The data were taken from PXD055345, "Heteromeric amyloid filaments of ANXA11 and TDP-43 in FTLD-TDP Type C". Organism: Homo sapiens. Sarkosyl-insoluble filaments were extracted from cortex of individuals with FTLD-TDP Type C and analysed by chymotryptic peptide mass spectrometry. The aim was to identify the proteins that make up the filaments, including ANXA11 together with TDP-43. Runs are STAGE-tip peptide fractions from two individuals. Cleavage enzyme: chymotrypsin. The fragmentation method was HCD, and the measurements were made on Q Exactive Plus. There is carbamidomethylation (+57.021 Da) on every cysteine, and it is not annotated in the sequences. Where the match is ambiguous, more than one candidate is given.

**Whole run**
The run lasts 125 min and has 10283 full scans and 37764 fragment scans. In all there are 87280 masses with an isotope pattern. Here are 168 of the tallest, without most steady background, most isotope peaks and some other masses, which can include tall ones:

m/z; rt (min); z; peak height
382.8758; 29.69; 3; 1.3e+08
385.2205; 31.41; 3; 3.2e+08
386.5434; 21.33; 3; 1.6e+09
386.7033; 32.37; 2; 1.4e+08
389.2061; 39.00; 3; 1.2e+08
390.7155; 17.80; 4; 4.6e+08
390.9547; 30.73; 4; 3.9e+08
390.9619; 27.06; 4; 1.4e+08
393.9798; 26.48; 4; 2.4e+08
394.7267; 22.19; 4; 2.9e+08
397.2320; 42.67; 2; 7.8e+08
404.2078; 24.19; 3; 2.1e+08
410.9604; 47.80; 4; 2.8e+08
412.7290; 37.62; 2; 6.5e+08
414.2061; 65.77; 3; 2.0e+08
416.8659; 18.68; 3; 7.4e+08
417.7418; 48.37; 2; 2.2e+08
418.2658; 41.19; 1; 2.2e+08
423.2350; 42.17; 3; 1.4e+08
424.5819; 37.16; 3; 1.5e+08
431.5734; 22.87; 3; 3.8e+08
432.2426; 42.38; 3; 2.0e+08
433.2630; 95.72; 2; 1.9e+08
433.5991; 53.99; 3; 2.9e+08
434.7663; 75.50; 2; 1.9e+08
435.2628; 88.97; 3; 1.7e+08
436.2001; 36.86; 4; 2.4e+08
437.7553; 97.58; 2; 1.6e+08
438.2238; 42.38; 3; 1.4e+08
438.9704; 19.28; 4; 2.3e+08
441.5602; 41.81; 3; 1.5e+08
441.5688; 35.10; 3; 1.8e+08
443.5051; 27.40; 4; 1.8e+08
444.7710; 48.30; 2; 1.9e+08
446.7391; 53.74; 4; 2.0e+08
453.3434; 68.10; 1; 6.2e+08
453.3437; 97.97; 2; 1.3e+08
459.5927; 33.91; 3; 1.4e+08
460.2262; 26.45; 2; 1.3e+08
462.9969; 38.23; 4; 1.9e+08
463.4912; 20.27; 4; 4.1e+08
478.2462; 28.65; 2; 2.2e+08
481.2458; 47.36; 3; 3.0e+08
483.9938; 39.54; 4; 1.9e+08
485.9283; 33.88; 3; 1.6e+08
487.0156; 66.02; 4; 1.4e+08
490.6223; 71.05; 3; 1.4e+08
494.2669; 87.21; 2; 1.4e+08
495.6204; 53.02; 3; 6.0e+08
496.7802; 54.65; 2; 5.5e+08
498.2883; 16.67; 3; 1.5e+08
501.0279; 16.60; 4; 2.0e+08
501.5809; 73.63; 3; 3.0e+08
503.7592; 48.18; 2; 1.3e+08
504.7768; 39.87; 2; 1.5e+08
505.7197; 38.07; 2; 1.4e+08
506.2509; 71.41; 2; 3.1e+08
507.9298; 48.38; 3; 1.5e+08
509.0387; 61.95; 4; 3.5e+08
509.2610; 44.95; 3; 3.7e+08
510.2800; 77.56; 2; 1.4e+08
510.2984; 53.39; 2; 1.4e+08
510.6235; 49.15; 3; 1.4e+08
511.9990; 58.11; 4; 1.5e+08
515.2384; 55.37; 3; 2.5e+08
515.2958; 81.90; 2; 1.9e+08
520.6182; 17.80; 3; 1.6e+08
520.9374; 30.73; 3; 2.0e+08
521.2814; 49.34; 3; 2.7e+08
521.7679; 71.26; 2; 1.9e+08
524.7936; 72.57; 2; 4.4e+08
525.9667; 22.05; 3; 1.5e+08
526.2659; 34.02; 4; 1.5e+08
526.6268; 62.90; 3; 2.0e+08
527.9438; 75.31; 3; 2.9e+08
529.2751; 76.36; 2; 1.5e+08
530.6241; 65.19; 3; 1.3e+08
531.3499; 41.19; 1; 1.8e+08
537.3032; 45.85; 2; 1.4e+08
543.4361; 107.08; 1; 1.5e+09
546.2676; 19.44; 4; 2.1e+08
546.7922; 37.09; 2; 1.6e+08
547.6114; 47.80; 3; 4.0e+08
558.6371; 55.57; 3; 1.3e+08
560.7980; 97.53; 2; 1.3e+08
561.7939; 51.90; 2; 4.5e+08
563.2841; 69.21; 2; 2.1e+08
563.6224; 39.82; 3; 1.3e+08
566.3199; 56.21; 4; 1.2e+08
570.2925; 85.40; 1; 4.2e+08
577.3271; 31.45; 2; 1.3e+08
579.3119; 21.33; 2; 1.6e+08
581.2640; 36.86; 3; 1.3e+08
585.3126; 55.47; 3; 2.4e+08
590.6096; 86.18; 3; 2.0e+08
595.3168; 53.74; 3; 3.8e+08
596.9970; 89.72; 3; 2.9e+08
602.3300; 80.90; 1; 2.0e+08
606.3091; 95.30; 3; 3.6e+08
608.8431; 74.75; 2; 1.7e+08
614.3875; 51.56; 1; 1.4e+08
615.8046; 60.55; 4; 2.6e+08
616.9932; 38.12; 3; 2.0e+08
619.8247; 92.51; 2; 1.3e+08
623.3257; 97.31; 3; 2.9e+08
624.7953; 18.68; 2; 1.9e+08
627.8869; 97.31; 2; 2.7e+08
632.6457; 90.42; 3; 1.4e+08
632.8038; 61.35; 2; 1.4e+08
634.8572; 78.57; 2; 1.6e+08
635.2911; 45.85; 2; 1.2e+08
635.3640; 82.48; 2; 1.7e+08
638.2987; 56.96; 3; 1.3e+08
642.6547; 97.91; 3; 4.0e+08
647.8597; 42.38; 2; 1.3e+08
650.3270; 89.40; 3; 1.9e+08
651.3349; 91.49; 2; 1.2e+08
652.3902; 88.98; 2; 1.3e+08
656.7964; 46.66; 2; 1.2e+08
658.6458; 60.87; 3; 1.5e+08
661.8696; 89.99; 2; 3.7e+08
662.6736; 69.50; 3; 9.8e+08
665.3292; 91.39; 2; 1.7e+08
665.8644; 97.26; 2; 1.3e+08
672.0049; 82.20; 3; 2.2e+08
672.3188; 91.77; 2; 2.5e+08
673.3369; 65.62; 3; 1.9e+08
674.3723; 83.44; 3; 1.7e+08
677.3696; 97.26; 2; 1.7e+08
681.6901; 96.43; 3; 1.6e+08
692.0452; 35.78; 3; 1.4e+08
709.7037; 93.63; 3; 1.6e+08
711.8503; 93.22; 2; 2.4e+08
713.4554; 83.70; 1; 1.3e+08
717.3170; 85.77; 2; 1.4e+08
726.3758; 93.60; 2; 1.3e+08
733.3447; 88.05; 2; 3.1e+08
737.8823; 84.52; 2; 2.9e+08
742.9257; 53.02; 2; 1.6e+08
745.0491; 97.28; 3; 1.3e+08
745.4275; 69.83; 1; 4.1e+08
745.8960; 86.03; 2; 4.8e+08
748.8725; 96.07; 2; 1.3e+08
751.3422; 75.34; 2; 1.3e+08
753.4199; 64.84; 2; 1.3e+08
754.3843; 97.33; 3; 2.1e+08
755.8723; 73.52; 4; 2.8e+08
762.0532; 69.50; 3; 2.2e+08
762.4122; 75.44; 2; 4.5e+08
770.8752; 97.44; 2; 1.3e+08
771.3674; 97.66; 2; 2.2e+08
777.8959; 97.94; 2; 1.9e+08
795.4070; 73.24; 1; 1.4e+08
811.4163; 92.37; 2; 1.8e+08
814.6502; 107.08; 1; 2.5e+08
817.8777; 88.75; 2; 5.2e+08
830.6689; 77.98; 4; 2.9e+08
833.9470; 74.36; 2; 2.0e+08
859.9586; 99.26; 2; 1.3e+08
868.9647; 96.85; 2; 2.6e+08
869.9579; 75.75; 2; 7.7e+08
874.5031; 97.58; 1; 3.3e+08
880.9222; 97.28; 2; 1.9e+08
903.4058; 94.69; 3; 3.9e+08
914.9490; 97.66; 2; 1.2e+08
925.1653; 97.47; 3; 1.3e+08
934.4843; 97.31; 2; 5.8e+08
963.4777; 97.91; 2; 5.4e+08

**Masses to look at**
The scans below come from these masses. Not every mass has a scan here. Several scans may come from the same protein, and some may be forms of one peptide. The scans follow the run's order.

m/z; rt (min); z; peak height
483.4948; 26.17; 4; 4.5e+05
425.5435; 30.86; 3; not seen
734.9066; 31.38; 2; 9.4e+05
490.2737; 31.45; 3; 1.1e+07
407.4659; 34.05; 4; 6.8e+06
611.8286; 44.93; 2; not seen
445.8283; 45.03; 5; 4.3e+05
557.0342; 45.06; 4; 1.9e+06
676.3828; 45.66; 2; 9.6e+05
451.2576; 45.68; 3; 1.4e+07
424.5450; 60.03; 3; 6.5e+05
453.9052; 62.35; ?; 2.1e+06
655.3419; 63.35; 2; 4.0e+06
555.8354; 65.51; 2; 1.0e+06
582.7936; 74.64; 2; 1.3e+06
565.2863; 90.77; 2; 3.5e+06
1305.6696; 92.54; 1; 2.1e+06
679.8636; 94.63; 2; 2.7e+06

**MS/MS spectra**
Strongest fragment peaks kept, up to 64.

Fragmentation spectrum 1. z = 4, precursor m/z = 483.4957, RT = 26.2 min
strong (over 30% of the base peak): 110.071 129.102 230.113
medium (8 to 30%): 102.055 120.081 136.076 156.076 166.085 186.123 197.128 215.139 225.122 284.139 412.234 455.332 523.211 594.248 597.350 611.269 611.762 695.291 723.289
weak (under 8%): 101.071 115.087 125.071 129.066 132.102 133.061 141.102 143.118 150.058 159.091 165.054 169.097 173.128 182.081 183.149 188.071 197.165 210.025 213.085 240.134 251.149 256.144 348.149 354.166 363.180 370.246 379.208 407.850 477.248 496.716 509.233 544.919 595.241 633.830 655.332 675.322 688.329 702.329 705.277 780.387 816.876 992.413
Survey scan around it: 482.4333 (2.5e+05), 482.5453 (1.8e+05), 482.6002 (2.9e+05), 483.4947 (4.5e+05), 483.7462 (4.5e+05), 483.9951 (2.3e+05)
Fragment ions: 102.055 (Imm-E), 110.071 (Imm-H), 133.061 (y(1)), 141.102 (b(3)-H2O²⁺), 143.118 (a(2)), 159.091 (Imm-W), 213.085 (y(2)-NH3), 230.113 (y(2)), 348.149 (y(6)²⁺), 407.850 (y(11)³⁺), 412.234 (internal-KPW), 544.919 (y(14)³⁺), 611.269 (y(11)²⁺), 675.322 (y(12)²⁺), 695.291 (y(6)), 816.876 (y(14)²⁺)
Shortlist:
* LGKPWKPGDKEPCAHPN, 90%

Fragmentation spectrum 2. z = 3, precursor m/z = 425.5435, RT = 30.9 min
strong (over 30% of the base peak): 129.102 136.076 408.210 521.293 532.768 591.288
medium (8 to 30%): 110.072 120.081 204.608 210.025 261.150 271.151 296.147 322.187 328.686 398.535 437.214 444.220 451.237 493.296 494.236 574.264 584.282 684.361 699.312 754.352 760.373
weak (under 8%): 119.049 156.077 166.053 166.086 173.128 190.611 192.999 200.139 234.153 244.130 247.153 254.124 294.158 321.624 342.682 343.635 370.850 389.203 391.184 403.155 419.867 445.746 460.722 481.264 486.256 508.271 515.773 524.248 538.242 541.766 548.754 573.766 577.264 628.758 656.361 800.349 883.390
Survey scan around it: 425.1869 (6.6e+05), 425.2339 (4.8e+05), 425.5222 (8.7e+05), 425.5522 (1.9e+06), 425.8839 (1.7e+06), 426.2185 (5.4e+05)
Fragment ions: 120.081 (Imm-F), 166.086 (y(1)), 200.139 (b(2)), 322.187 (y(2)), 419.867 (parent-NH3³⁺), 437.214 (y(3)), 538.242 (y(8)²⁺), 541.766 (y(9)-CH4SO²⁺), 573.766 (y(9)²⁺), 584.282 (y(4)), 699.312 (y(5)), 883.390 (y(7)-CH4SO)
Shortlist:
* KAKM(ox)TDFDRF, 90%

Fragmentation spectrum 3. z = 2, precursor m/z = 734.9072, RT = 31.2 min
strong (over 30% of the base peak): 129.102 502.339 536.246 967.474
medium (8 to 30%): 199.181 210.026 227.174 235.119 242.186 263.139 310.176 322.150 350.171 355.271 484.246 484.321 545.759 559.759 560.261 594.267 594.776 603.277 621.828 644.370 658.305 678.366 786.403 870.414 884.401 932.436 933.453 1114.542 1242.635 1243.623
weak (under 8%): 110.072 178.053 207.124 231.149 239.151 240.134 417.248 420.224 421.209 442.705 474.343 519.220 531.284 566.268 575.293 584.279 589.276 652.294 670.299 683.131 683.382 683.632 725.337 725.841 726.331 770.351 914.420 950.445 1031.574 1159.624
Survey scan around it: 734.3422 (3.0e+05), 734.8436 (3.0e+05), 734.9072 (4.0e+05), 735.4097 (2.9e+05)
Fragment ions: 110.072 (Imm-H), 199.181 (a(2)), 227.174 (b(2)), 310.176 (y(2)), 322.150 (internal-PHS), 355.271 (b(3)), 420.224 (y(3)-H2O), 421.209 (y(3)-NH3), 474.343 (a(4)), 484.246 (y(8)²⁺), 502.339 (b(4)), 575.293 (y(4)), 621.828 (y(10)²⁺), 644.370 (b(11)²⁺), 658.305 (internal-PHSAHQ), 678.366 (y(11)²⁺), 870.414 (y(7)), 950.445 (y(8)-NH3), 967.474 (y(8)), 1031.574 (b(9)), 1114.542 (y(9)), 1159.624 (b(10)), 1242.635 (y(10))
Shortlist:
* ILKFPHSAHQKY, 99%
Probable co-eluting peptide: RYTDPHNPHSPF (2+, m/z 734.34): 263.139 (y(2)), 350.171 (y(3)), 536.246 (b(4)), 584.279 (y(5)), 884.401 (b(7)), 932.436 (y(8))

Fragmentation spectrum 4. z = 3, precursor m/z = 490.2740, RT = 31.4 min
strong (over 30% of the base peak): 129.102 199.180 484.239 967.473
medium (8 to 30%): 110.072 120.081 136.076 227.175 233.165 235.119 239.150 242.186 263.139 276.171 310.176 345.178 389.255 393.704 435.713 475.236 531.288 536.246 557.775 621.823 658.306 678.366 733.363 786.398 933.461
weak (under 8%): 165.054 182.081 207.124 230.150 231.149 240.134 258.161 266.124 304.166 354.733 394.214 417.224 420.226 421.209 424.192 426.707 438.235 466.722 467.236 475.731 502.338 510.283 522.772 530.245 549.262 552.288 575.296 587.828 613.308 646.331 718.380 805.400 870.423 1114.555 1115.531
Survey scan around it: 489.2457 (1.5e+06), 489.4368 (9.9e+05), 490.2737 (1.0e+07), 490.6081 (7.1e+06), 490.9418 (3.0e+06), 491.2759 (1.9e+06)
Same neutral mass as scan 3, in a different charge state and at about the same time. Recurring here: scan 3's b(4), y(2), y(4), y(7), y(8), y(8)²⁺, y(10)²⁺ and y(11)²⁺.
Fragment ions: 110.072 (Imm-H), 120.081 (Imm-F), 136.076 (Imm-Y), 182.081 (y(1)), 199.180 (a(2)), 207.124 (internal-PH-CO), 227.175 (b(2)), 235.119 (internal-PH), 242.186 (internal-LK), 266.124 (internal-HQ), 276.171 (internal-KF), 310.176 (y(2)), 389.255 (internal-LKF), 420.226 (y(3)-H2O), 421.209 (y(3)-NH3), 424.192 (internal-SAHQ), 426.707 (y(7)-H2O²⁺), 435.713 (y(7)²⁺), 438.235 (y(3)), 475.236 (y(8)-H2O²⁺), 475.731 (y(8)-NH3²⁺), 484.239 (y(8)²⁺), 502.338 (b(4)), 510.283 (internal-KFPH), 530.245 (internal-PHSAH), 549.262 (y(9)-NH3²⁺), 557.775 (y(9)²⁺), 575.296 (y(4)), 613.308 (y(10)-NH3²⁺), 621.823 (y(10)²⁺), 646.331 (y(5)), 658.306 (internal-PHSAHQ), 678.366 (y(11)²⁺), 733.363 (y(6)), 870.423 (y(7)), 967.473 (y(8))
Shortlist:
* ILKFPHSAHQKY, 99%

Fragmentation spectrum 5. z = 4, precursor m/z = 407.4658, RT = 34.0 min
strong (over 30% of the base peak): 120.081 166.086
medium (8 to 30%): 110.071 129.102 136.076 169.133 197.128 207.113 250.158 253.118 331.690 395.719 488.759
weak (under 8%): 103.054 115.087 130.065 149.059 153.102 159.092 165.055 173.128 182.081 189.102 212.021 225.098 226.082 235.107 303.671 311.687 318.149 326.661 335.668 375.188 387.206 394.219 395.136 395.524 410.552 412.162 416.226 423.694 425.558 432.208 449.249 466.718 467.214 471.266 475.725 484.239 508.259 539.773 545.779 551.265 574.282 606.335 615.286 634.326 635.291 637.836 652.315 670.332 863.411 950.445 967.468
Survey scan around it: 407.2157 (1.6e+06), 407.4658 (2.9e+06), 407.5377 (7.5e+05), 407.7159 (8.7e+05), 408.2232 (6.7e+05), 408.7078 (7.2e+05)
Fragment ions: 120.081 (Imm-F), 166.086 (y(1)), 423.694 (b(7)-NH3²⁺), 432.208 (b(7)²⁺), 466.718 (b(8)-H2O²⁺), 467.214 (b(8)-NH3²⁺), 475.725 (b(8)²⁺), 863.411 (b(7)), 950.445 (b(8))
Shortlist:
* TTEERFVSTPSILF, 60%

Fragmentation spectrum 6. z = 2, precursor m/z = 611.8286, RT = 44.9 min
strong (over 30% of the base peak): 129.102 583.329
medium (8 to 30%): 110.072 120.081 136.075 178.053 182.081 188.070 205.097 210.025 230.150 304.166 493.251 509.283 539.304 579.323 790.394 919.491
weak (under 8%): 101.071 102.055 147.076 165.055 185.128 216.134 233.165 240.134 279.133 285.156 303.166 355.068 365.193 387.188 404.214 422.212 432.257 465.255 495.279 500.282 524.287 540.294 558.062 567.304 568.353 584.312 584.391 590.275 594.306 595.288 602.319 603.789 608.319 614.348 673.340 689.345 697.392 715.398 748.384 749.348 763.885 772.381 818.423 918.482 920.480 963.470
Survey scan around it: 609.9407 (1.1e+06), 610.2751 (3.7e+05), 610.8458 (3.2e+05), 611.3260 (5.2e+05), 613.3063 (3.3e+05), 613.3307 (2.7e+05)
Fragment ions: 147.076 (a(2)), 205.097 (y(1)), 285.156 (b(3)-H2O), 303.166 (b(3)), 304.166 (y(2)), 387.188 (b(4)-NH3), 404.214 (b(4)), 432.257 (y(3)), 500.282 (b(10)-H2O²⁺), 509.283 (b(10)²⁺), 590.275 (b(6)), 602.319 (parent-H2O²⁺), 689.345 (b(7)), 772.381 (b(8)-H2O), 790.394 (b(8)), 918.482 (b(9)), 919.491 (y(8))
Shortlist:
* SSKTADVTKVW as its M+1 isotope, 99%

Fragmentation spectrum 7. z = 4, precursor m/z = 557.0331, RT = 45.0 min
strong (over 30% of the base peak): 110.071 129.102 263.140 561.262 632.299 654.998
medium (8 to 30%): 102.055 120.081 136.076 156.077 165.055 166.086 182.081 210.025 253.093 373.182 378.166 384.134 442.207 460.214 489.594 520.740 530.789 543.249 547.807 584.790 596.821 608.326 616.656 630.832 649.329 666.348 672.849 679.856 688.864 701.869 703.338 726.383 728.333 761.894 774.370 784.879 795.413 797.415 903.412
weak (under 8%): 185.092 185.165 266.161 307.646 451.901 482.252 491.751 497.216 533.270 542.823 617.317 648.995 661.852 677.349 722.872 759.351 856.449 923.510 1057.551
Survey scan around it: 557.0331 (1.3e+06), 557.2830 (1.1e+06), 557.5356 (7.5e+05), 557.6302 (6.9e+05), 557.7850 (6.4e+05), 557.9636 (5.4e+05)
Fragment ions: 102.055 (Imm-E), 110.071 (Imm-H), 120.081 (Imm-F), 166.086 (y(1)), 253.093 (internal-HD), 263.140 (y(2)), 266.161 (internal-HK), 307.646 (b(6)-H2O²⁺), 373.182 (b(3)), 378.166 (y(3)), 384.134 (internal-MHD), 442.207 (b(4)-H2O), 451.901 (b(13)³⁺), 460.214 (b(4)), 489.594 (b(14)³⁺), 497.216 (y(4)-H2O), 520.740 (b(10)²⁺), 533.270 (a(5)), 543.249 (b(5)-H2O), 561.262 (b(5)), 584.790 (b(11)²⁺), 616.656 (b(17)³⁺), 632.299 (b(6)), 654.998 (b(18)³⁺), 661.852 (y(11)²⁺), 677.349 (b(13)²⁺), 703.338 (b(7)), 726.383 (y(12)²⁺), 759.351 (y(6)), 761.894 (y(13)²⁺), 774.370 (b(8)), 797.415 (y(14)²⁺), 903.412 (b(9)), 1057.551 (y(9))
Shortlist:
* RSESTAAAEHKGKIIMHDPF, 99%

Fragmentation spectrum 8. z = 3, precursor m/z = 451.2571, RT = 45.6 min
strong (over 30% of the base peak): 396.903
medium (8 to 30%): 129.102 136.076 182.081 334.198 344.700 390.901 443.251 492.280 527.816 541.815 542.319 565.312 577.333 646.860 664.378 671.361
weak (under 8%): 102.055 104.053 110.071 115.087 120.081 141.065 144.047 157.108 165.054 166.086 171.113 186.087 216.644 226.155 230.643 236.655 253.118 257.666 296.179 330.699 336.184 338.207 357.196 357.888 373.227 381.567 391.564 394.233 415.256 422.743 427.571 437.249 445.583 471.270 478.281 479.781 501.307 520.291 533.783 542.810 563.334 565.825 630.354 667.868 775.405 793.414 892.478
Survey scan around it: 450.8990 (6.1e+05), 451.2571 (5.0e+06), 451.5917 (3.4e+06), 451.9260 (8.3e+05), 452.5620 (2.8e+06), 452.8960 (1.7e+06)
Fragment ions: 102.055 (Imm-E), 120.081 (Imm-F), 136.076 (Imm-Y), 157.108 (b(2)²⁺), 171.113 (internal-VA), 182.081 (y(1)), 230.643 (b(3)²⁺), 253.118 (y(2)), 296.179 (b(2)-NH3), 336.184 (b(5)-NH3²⁺), 344.700 (b(5)²⁺), 394.233 (b(6)²⁺), 422.743 (b(7)²⁺), 443.251 (b(3)-NH3), 445.583 (parent-NH3³⁺), 492.280 (b(8)-NH3²⁺), 541.815 (b(9)-NH3²⁺), 542.319 (b(4)-NH3), 565.312 (y(5)), 577.333 (b(10)-NH3²⁺), 664.378 (y(6)), 671.361 (b(5)-NH3), 775.405 (y(7)-H2O), 793.414 (y(7)), 892.478 (y(8))
Shortlist:
* RRFVEVGRVAY, 99%

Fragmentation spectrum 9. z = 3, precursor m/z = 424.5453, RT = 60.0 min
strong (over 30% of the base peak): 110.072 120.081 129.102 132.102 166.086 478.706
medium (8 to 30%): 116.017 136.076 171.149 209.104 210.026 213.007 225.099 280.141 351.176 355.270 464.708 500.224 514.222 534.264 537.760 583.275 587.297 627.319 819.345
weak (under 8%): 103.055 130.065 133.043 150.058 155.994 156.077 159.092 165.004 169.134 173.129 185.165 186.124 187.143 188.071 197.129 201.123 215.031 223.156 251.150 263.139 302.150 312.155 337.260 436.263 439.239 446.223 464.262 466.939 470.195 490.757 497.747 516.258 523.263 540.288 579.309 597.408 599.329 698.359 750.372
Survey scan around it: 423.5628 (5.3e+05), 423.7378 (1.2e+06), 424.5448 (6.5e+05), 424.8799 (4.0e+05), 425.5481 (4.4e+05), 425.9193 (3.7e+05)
Fragment ions: 110.072 (Imm-H), 132.102 (y(1)), 133.043 (Imm-C(cam)), 159.092 (Imm-W), 280.141 (internal-AAH), 351.176 (internal-AAHA), 470.195 (b(8)-NH3²⁺), 478.706 (b(8)²⁺), 514.222 (b(9)²⁺), 819.345 (b(7))
Shortlist:
* KWDSCAAHAIL, 80%

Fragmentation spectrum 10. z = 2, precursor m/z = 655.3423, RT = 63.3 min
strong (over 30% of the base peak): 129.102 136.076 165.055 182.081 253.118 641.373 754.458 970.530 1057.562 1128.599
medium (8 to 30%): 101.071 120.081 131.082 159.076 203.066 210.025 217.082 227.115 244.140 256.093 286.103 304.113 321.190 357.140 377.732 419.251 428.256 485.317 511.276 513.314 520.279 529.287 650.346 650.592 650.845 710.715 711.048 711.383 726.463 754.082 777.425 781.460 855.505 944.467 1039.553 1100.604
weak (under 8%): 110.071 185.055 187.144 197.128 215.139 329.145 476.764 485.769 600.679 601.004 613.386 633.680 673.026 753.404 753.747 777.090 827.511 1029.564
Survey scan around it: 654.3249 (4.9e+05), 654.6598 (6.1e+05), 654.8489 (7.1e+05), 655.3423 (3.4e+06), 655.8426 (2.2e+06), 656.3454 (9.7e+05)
Fragment ions: 101.071 (Imm-Q), 131.082 (internal-SA-CO), 136.076 (Imm-Y), 159.076 (internal-SA), 182.081 (y(1)), 185.055 (internal-DS-H2O), 187.144 (internal-LT-CO), 197.128 (internal-LT-H2O), 203.066 (internal-DS), 215.139 (internal-LT), 217.082 (internal-TD), 227.115 (b(2)-NH3), 244.140 (b(2)), 253.118 (y(2)), 286.103 (internal-TDS-H2O), 304.113 (internal-TDS), 321.190 (b(6)²⁺), 377.732 (b(7)²⁺), 419.251 (b(8)-H2O²⁺), 428.256 (b(8)²⁺), 476.764 (b(9)-H2O²⁺), 485.317 (a(5)), 485.769 (b(9)²⁺), 513.314 (b(5)), 520.279 (b(10)-H2O²⁺), 529.287 (b(10)²⁺), 641.373 (b(6)), 726.463 (a(7)), 754.458 (b(7)), 827.511 (a(8)), 855.505 (b(8)), 970.530 (b(9)), 1029.564 (a(10)), 1039.553 (b(10)-H2O), 1057.562 (b(10)), 1100.604 (a(11)), 1128.599 (b(11))
Shortlist:
* SRIGVQLTDSAY, 99%

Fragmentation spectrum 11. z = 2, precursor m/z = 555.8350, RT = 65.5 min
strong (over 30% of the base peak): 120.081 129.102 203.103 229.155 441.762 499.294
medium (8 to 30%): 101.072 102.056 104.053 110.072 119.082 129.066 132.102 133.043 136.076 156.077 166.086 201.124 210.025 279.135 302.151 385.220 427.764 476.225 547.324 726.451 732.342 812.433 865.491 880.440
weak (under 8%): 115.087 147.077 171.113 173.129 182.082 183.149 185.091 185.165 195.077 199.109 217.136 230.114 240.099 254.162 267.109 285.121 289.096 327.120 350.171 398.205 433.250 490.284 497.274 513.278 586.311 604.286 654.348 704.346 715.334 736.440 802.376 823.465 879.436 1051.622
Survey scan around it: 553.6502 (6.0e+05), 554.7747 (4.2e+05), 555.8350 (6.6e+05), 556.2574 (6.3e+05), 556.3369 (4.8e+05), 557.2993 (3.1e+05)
Fragment ions: -
Shortlist: not identified

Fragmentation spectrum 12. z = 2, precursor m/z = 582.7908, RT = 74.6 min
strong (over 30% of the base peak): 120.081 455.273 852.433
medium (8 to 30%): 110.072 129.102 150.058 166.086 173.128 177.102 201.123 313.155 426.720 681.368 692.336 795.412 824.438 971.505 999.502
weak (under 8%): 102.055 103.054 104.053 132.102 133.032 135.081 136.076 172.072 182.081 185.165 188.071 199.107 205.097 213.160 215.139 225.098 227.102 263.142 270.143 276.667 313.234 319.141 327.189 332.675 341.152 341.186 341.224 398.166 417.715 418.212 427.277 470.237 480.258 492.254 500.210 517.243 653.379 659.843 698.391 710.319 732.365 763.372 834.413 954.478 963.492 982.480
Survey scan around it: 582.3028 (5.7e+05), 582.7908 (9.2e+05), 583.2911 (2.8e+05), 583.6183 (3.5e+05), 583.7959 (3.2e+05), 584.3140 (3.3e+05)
Fragment ions: 102.055 (Imm-E), 120.081 (Imm-F), 166.086 (y(1)), 172.072 (internal-NG), 177.102 (internal-GF-CO), 199.107 (internal-PE-CO), 205.097 (internal-GF), 227.102 (internal-PE), 276.667 (b(5)²⁺), 313.155 (y(2)), 313.234 (a(3)), 319.141 (internal-NGF), 332.675 (b(6)-NH3²⁺), 341.186 (b(6)²⁺), 398.166 (internal-PENG), 417.715 (b(8)-H2O²⁺), 426.720 (b(8)²⁺), 427.277 (a(4)), 455.273 (b(4)), 681.368 (b(6)), 710.319 (y(6)), 795.412 (b(7)), 824.438 (a(8)), 852.433 (b(8)), 971.505 (a(9)), 982.480 (b(9)-NH3), 999.502 (b(9))
Shortlist:
* RAINPENGFF, 99%

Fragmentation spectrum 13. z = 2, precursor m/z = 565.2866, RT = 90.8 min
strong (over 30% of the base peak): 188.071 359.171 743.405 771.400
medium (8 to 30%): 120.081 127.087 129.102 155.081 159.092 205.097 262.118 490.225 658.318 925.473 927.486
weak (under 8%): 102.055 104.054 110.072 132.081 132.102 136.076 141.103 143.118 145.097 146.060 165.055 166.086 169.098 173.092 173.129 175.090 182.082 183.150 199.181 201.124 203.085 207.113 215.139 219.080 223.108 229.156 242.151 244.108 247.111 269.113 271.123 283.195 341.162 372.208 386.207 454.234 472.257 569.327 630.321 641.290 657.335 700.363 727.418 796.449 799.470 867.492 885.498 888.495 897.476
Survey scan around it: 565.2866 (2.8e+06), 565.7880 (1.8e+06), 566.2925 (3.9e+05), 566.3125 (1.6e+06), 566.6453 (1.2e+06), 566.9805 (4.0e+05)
Fragment ions: 104.054 (Imm-M), 127.087 (internal-PG-CO), 141.103 (internal-PA-CO), 155.081 (internal-PG), 159.092 (Imm-W), 169.098 (internal-PA), 175.090 (a(2)), 203.085 (b(2)), 205.097 (y(1)), 244.108 (y(2)-H2O), 262.118 (y(2)), 341.162 (y(3)-H2O), 359.171 (y(3)), 386.207 (b(7)²⁺), 454.234 (b(9)-H2O²⁺), 472.257 (y(4)), 490.225 (b(4)), 630.321 (a(6)), 641.290 (b(6)-NH3), 658.318 (b(6)), 743.405 (a(7)), 771.400 (b(7)), 796.449 (y(7)), 897.476 (a(9)), 925.473 (b(9)), 927.486 (y(8))
Shortlist:
* AMMRPALPGW, 99%

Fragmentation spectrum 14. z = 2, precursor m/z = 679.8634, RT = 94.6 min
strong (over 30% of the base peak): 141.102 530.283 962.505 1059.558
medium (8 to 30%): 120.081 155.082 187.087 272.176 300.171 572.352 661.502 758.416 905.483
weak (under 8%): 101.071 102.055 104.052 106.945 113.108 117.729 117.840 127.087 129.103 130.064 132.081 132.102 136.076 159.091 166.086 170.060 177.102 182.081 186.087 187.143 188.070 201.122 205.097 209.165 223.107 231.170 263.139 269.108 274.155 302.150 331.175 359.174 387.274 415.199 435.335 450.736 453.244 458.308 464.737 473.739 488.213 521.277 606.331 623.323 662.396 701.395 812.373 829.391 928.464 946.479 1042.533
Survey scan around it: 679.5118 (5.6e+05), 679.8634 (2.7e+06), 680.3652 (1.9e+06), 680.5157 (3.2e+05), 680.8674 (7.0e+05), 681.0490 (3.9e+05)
Fragment ions: 102.055 (Imm-E), 120.081 (Imm-F), 127.087 (internal-PG-CO), 132.102 (y(1)), 155.082 (internal-PG), 159.091 (Imm-W), 177.102 (internal-GF-CO), 186.087 (internal-NA), 205.097 (internal-GF), 231.170 (y(2)), 272.176 (a(2)), 300.171 (b(2)), 302.150 (internal-PGF), 359.174 (internal-PGFG), 387.274 (y(3)), 453.244 (y(8)²⁺), 458.308 (y(4)), 488.213 (internal-PGFGE), 521.277 (y(10)-H2O²⁺), 530.283 (y(10)²⁺), 572.352 (y(5)), 623.323 (y(11)²⁺), 701.395 (y(6)), 758.416 (y(7)), 905.483 (y(8)), 962.505 (y(9)), 1042.533 (y(10)-NH3), 1059.558 (y(10))
Shortlist:
* LWPGFGENARVL, 99%

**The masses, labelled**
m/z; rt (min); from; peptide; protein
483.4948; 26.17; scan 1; LGKPWKPGDKEPCAHPN; PCK2
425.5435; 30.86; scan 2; KAKM(ox)TDFDRF; RPL14
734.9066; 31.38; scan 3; ILKFPHSAHQKY; RPL14
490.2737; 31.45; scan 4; ILKFPHSAHQKY; RPL14
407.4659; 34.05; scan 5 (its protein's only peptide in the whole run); TTEERFVSTPSILF (uncertain); PCSK6, if the peptide is right (rests on one peptide)
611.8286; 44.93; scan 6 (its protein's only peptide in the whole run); SSKTADVTKVW as its M+1 isotope; RCC1L (rests on one peptide)
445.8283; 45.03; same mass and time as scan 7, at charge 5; RSESTAAAEHKGKIIMHDPF; PCK2
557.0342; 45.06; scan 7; RSESTAAAEHKGKIIMHDPF; PCK2
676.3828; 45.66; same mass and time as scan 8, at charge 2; RRFVEVGRVAY; RPL14
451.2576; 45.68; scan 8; RRFVEVGRVAY; RPL14
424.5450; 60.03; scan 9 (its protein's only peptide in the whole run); KWDSCAAHAIL (uncertain); INPP1, if the peptide is right (rests on one peptide)
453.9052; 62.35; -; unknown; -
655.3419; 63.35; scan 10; SRIGVQLTDSAY; PCK2
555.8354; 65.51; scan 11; unknown; -
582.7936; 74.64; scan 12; RAINPENGFF; PCK2 (or a close relative)
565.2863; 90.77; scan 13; AMMRPALPGW; PCK2
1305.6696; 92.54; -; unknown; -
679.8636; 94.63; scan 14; LWPGFGENARVL; PCK2

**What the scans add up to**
- Scans 1, 7, 10, 12, 13 and 14: 6 peptides of Phosphoenolpyruvate carboxykinase [GTP], mitochondrial (PCK2, Q16822). These scans cover residues 172-183, 312-321, 342-351, 405-421, 479-498 and 544-555 of its 640 residues. 1 of the peptides could also come from a close relative.
- Scans 2, 3, 4 and 8: 3 peptides of Large ribosomal subunit protein eL14 (RPL14, P50914). These scans cover residues 4-14, 61-72 and 101-110 of its 215 residues.